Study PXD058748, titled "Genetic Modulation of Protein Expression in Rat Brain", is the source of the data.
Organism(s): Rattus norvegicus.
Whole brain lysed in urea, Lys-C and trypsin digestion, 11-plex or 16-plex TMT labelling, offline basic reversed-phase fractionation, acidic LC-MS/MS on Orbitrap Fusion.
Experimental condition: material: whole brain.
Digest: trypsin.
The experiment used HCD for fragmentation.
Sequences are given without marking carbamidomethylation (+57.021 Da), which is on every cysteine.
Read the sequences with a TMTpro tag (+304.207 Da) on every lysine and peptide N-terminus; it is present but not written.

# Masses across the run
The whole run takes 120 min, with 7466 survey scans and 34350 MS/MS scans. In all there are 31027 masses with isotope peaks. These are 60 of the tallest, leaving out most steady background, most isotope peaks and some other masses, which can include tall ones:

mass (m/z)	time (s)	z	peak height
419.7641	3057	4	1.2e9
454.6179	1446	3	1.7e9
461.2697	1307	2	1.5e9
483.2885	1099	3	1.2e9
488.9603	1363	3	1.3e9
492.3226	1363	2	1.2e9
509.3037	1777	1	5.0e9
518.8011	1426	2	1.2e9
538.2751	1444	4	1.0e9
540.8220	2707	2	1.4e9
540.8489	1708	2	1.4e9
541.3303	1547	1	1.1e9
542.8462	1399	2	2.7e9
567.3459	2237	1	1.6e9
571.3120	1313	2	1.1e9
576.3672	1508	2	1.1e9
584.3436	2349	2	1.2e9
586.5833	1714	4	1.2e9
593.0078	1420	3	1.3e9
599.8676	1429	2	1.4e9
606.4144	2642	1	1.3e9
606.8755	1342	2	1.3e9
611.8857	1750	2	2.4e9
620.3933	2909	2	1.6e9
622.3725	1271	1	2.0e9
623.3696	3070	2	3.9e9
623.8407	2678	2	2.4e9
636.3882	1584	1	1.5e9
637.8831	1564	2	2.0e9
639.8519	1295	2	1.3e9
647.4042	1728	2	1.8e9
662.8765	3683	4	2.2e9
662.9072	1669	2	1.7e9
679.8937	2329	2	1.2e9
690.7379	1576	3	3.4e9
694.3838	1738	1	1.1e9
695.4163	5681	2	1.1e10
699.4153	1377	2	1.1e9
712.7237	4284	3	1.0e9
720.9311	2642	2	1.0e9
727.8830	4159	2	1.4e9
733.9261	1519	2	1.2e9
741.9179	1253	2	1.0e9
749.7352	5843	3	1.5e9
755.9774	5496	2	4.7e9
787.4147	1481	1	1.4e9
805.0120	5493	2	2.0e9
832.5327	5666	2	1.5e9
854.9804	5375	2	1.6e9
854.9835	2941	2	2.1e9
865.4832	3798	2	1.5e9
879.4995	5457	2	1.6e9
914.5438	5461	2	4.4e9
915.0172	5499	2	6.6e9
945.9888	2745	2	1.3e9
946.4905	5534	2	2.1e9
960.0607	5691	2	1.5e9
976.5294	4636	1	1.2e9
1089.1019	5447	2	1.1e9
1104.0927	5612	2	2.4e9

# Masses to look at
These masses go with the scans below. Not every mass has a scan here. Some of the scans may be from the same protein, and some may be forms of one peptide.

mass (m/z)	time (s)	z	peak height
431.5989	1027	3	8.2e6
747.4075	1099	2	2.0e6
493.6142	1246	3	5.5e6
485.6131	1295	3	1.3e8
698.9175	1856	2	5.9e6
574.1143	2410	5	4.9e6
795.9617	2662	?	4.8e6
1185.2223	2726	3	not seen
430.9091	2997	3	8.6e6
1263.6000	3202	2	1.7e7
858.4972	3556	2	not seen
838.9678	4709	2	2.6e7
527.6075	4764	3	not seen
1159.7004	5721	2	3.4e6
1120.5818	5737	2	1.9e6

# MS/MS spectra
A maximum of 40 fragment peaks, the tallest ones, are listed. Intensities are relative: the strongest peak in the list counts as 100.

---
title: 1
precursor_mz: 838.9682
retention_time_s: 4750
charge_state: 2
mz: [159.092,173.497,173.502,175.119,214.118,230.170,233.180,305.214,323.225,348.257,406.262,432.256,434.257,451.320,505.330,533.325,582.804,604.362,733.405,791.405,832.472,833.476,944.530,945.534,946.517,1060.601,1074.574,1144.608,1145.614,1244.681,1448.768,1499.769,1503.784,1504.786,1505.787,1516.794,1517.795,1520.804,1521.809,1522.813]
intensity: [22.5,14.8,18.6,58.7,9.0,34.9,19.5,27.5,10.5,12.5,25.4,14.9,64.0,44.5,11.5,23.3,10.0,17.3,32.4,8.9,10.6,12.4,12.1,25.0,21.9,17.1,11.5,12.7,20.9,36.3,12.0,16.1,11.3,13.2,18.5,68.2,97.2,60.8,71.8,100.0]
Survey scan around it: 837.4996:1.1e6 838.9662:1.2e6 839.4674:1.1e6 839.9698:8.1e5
Rank 1: EVAEVNLWGTVR (0.99)
Source protein: D-beta-hydroxybutyrate dehydrogenase, mitochondrial (Bdh1, P29147)
Ion assignments: immonium W 159.092 | y1 175.119 | cleaved tag 305.214 | a1 406.262 | y4 432.256 | b1 434.257 | a2 505.330 | b2 533.325 | b3 604.362 | b4 733.405 | b5 832.472 | y8 944.530 | b6 946.517 | y10 1144.608

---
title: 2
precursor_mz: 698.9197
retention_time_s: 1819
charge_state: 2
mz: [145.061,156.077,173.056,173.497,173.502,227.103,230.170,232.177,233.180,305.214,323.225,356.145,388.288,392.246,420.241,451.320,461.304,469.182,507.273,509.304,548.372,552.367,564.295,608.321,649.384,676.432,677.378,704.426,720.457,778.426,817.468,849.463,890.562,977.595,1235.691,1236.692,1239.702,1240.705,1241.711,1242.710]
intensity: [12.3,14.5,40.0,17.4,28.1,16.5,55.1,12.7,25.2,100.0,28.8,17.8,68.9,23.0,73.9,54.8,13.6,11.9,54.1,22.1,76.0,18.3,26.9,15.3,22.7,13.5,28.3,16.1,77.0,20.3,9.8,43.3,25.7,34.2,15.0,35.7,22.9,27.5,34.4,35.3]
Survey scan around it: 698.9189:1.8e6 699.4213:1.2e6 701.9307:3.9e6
Rank 1: DTSLGAPK (0.95)
Source protein: GATOR1 complex protein DEPDC5 (Depdc5, A0A8I5YBC5)
Ion assignments: cleaved tag 305.214 | a1 392.246 | b1 420.241 | y1 451.320 | y2 548.372 | b3 608.321 | y4 676.432 | b5 778.426 | b6 849.463 | y7 977.595

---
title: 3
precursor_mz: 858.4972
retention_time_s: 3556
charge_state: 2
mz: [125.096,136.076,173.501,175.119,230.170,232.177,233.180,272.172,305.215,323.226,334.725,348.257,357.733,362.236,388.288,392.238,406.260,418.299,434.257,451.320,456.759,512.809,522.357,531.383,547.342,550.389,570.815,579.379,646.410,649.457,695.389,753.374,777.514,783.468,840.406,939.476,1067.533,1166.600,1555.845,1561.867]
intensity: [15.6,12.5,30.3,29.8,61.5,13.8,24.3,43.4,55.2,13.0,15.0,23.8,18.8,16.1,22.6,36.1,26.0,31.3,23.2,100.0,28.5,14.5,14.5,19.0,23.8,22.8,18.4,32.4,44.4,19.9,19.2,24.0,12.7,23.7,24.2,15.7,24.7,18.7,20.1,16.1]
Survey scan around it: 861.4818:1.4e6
Rank 1: GFEDSVQVVK (0.99)
Source protein: Similar to human chromosome 5 open reading frame 15 (C10h5orf15, D3ZQ77)
Ion assignments: cleaved tag 305.215 | b1 362.236 | y1 451.320 | y2 550.389 | y3 649.457 | b4 753.374 | y4 777.514 | b5 840.406 | b6 939.476 | b7 1067.533 | b8 1166.600

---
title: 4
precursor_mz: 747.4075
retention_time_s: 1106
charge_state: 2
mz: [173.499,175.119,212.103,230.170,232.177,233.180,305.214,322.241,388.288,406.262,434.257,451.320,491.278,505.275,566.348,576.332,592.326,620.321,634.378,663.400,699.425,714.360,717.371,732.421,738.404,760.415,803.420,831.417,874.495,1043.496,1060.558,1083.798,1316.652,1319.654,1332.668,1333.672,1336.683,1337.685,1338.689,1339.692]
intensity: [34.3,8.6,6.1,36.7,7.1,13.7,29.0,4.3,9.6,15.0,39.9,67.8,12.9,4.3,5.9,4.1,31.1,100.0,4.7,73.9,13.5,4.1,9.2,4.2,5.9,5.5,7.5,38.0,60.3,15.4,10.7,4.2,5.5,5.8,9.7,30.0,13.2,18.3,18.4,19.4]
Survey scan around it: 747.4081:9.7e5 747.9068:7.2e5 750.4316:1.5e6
Rank 1: EGEPNPDK (0.99)
Source protein: E3 ubiquitin-protein ligase UBR5 (Ubr5, Q62671)
Ion assignments: int PN 212.103 | cleaved tag 305.214 | a1 406.262 | b1 434.257 | y1 451.320 | b2 491.278 | y2 566.348 | a3 592.326 | b3 620.321 | y3 663.400 | b4 717.371 | precursor-H2O^2 738.404 | y4-NH3 760.415 | a5 803.420 | b5 831.417 | y5 874.495 | b7 1043.496 | y7 1060.558

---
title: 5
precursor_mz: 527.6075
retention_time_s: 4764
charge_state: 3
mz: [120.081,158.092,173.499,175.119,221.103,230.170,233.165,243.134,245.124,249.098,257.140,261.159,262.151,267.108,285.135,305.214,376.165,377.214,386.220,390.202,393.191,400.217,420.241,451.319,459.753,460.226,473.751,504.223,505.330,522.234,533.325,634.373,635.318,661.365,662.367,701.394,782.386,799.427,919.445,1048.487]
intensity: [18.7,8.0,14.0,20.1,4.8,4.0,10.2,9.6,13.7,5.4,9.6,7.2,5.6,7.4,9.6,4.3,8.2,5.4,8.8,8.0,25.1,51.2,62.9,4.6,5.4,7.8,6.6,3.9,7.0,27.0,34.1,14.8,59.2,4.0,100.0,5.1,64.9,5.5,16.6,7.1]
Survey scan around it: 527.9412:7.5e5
Rank 1: DIEHFLEMSR (0.99)
Source protein: Striatin interacting protein 2 (Strip2, A0A8I6G7M4)
Ion assignments: immonium F 120.081 | y1-NH3 158.092 | y1 175.119 | int FL-CO 233.165 | int IE 243.134 | y2-NH3 245.124 | int EH-H2O 249.098 | int HF-CO 257.140 | int FL 261.159 | y2 262.151 | int EH 267.108 | int HF 285.135 | cleaved tag 305.214 | y3-NH3 376.165 | int FLE 390.202 | y3 393.191 | b4^2 400.217 | b1 420.241 | y7^2 460.226 | b5^2 473.751 | y4-H2O 504.223 | a2 505.330 | y4 522.234 | b2 533.325 | a3 634.373 | y5 635.318 | b3 662.367 | y6 782.386 | b4 799.427 | y7 919.445 | y8 1048.487

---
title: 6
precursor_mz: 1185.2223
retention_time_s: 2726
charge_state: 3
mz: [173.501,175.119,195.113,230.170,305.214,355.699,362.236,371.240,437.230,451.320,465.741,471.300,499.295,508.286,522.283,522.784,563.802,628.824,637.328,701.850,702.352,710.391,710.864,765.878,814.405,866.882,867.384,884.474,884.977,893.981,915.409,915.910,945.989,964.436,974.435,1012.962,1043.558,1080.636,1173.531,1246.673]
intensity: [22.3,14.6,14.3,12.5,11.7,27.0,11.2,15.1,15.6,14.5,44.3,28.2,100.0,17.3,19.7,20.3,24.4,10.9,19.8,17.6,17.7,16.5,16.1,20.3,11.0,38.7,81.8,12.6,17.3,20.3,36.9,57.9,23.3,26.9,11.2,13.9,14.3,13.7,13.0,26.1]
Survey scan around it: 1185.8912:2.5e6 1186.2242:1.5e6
Rank 1: GHPNYGLTEEQPPPPPYSDQACGEEQPVR (0.99)
Source protein: Friend virus susceptibility 1 (Fv1, F1LMA5)
Ion assignments: y1 175.119 | int PP 195.113 | cleaved tag 305.214 | b4^2 355.699 | b1 362.236 | y3 371.240 | b5^2 437.230 | b6^2 465.741 | a2 471.300 | b2 499.295 | b7^2 522.283 | b7^2 13C 522.784 | b8-H2O^2 563.802 | b9^2 637.328 | b10^2 701.850 | b10^2 13C 702.352 | b4 710.391 | b11^2 765.878 | y7 814.405 | y15^2 866.882 | y16^2 915.409 | y16^2 13C 915.910 | y8 974.435 | b7 1043.558 | y10 1173.531

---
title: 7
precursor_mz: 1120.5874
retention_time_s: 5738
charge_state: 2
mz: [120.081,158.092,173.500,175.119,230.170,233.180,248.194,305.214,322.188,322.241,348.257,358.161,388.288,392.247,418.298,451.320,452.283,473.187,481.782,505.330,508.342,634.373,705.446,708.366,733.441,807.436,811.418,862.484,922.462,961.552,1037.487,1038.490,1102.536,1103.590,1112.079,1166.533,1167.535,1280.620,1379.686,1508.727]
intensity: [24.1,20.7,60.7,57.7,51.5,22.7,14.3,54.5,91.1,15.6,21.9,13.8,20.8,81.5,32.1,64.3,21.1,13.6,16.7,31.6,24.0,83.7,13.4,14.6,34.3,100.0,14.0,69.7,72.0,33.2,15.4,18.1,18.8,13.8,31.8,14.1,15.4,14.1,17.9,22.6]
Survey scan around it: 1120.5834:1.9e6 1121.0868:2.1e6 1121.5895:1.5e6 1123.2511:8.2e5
Rank 1: SLEVEVLEDDVSAVEFR (0.99)
Source protein: Nodal modulator 1 (Nomo1, D3ZSA9)
Ion assignments: immonium F 120.081 | y1-NH3 158.092 | y1 175.119 | cleaved tag 305.214 | y2 322.188 | int EVE 358.161 | b1 392.247 | int LEDD 473.187 | b2 505.330 | b3 634.373 | a4 705.446 | y6 708.366 | b4 733.441 | y7 807.436 | b5 862.484 | y8 922.462 | b6 961.552 | y9 1037.487 | y9 13C 1038.490 | precursor-NH3^2 1112.079 | y10 1166.533 | y10 13C 1167.535

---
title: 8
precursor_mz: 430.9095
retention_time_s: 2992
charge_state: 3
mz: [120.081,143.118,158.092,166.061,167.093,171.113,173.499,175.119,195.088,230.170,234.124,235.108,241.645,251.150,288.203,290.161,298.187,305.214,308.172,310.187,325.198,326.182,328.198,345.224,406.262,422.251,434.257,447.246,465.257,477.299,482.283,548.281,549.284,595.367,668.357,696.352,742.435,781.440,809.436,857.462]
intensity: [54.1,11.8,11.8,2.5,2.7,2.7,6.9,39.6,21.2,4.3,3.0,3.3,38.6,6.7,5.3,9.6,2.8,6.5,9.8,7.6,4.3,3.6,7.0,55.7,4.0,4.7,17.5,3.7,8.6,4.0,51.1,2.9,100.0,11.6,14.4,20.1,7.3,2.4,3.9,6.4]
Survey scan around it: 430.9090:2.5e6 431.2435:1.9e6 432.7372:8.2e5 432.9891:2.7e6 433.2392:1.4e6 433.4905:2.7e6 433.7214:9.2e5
Rank 1: EDFLHGLR (0.99)
Source protein: Protein O-mannose kinase (Pomk, Q4V8A9)
Ion assignments: immonium F 120.081 | int GL-CO 143.118 | y1-NH3 158.092 | int HG-CO 167.093 | int GL 171.113 | y1 175.119 | int HG 195.088 | y4^2 241.645 | int LH 251.150 | y2 288.203 | y5^2 298.187 | cleaved tag 305.214 | int LHG 308.172 | y3-NH3 328.198 | y3 345.224 | a1 406.262 | b1 434.257 | y4-NH3 465.257 | y4 482.283 | b2 549.284 | y5 595.367 | a3 668.357 | b3 696.352 | y6 742.435 | a4 781.440 | b4 809.436 | y7 857.462

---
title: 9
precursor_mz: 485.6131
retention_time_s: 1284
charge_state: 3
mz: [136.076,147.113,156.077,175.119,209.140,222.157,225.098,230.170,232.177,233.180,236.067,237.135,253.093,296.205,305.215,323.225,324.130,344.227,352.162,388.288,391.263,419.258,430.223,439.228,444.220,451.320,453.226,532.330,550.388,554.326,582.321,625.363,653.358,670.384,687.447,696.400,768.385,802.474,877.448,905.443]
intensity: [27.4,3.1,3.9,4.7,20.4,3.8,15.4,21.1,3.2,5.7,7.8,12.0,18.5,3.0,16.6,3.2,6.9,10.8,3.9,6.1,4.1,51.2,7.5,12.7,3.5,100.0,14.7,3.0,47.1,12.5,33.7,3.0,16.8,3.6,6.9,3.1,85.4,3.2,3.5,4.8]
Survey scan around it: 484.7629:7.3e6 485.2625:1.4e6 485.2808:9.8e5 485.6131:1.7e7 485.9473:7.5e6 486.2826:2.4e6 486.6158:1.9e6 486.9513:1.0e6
Rank 1: NYADHVK (0.99)
Source protein: Oxaloacetate tautomerase FAHD1, mitochondrial (Fahd1, Q6AYQ8)
Ion assignments: immonium Y 136.076 | int HV-CO 209.140 | int DH-CO 225.098 | int HV 237.135 | int DH 253.093 | cleaved tag 305.215 | int ADH 324.130 | y3^2 344.227 | int DHV 352.162 | a1 391.263 | b1 419.258 | b5-H2O^2 444.220 | y1 451.320 | b5^2 453.226 | y2 550.388 | a2 554.326 | b2 582.321 | a3 625.363 | b3 653.358 | y3 687.447 | b4 768.385 | y4 802.474 | a5 877.448 | b5 905.443

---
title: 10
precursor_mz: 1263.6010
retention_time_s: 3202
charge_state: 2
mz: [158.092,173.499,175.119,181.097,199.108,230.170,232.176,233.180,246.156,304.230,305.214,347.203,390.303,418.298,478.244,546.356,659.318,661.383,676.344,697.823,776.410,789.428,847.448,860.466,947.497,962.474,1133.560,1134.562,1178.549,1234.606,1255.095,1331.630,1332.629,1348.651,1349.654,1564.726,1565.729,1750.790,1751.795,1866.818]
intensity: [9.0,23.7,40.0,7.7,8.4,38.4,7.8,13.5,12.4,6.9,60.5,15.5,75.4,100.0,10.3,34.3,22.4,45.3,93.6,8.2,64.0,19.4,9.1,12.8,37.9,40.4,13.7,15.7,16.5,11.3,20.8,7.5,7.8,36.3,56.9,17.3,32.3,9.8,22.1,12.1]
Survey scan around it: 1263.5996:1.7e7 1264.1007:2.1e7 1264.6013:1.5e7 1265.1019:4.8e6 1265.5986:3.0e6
Rank 1: LQDDADTDNTGESALPTMTAR (0.99)
Source protein: A-type voltage-gated potassium channel KCND2 (Kcnd2, Q63881)
Ion assignments: y1-NH3 158.092 | y1 175.119 | int PT-H2O 181.097 | int PT 199.108 | y2 246.156 | cleaved tag 305.214 | y3 347.203 | a1 390.303 | b1 418.298 | y4 478.244 | b2 546.356 | y6-NH3 659.318 | b3 661.383 | y6 676.344 | b4 776.410 | y7 789.428 | b5 847.448 | y8 860.466 | y9 947.497 | b6 962.474 | y11 1133.560 | y11 13C 1134.562 | b8 1178.549 | y12 1234.606 | precursor-NH3^2 1255.095 | y13-NH3 1331.630 | y13-NH3 13C 1332.629 | y13 1348.651 | y13 13C 1349.654 | y15 1564.726 | y15 13C 1565.729 | y17 1750.790

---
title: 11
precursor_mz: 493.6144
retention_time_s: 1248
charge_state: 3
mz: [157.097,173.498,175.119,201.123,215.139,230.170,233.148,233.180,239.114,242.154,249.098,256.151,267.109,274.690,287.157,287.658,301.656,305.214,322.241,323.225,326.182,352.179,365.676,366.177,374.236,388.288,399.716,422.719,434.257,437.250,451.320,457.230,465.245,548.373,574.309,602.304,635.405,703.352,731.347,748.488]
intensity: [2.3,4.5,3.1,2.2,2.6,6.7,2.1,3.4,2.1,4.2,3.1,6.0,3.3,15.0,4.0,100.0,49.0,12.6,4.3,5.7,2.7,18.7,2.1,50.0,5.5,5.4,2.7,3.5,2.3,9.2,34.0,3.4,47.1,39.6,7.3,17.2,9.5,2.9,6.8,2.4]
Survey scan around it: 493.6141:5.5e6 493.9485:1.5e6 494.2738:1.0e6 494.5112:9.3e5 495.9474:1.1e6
Rank 1: CHELSPK (0.99)
Source protein: Testin (Tes, Q2LAP6)
Ion assignments: int LS 201.123 | int HE-CO 239.114 | int HE-H2O 249.098 | int HE 267.109 | y2^2 274.690 | b2^2 301.656 | cleaved tag 305.214 | b3^2 366.177 | b4^2 422.719 | a1 437.250 | y1 451.320 | b5-H2O^2 457.230 | b1 465.245 | y2 548.373 | a2 574.309 | b2 602.304 | y3 635.405 | a3 703.352 | b3 731.347 | y4 748.488

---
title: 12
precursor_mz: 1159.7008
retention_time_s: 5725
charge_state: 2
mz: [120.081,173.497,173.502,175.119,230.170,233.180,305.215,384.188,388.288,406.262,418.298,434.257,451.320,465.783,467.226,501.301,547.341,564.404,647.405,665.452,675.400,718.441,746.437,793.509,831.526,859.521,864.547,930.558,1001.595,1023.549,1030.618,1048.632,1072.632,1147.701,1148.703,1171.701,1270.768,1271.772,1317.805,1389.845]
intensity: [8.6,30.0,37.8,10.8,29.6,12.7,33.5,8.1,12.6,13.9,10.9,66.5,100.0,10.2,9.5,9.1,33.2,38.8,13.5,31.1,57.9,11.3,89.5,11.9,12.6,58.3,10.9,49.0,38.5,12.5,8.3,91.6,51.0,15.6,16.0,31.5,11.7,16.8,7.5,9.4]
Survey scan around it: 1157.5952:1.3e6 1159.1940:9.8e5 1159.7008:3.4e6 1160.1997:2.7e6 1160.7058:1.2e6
Rank 1: ELQALAAAVVPSAQTLK (0.99)
Source protein: cGMP-specific 3',5'-cyclic phosphodiesterase (Pde5a, O54735)
Ion assignments: cleaved tag 305.215 | int PSAQ 384.188 | a1 406.262 | b1 434.257 | y1 451.320 | b2 547.341 | y2 564.404 | a3 647.405 | y3 665.452 | b3 675.400 | a4 718.441 | b4 746.437 | y4 793.509 | a5 831.526 | b5 859.521 | y5 864.547 | b6 930.558 | b7 1001.595 | y7-H2O 1030.618 | y7 1048.632 | b8 1072.632 | y8 1147.701 | y8 13C 1148.703 | b9 1171.701 | b10 1270.768 | b10 13C 1271.772 | y10 1317.805

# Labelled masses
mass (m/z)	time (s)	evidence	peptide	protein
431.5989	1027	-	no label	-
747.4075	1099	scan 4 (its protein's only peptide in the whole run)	EGEPNPDK	Ubr5 (rests on one peptide)
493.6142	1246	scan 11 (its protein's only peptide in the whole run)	CHELSPK	Tes (rests on one peptide)
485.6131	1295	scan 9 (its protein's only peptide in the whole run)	NYADHVK	Fahd1 (rests on one peptide)
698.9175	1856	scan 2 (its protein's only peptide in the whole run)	DTSLGAPK	Depdc5 (rests on one peptide)
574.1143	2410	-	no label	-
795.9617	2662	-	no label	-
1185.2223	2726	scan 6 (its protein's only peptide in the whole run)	GHPNYGLTEEQPPPPPYSDQACGEEQPVR	Fv1 (rests on one peptide)
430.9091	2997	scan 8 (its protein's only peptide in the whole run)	EDFLHGLR	Pomk (rests on one peptide)
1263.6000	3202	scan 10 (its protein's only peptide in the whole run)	LQDDADTDNTGESALPTMTAR	Kcnd2 (rests on one peptide)
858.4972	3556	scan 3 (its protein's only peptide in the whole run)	GFEDSVQVVK	C10h5orf15 (rests on one peptide)
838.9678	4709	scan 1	EVAEVNLWGTVR	Bdh1
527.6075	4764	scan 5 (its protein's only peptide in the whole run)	DIEHFLEMSR	Strip2 (rests on one peptide)
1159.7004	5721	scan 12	ELQALAAAVVPSAQTLK	Pde5a
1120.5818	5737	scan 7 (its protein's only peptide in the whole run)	SLEVEVLEDDVSAVEFR	Nomo1 (rests on one peptide)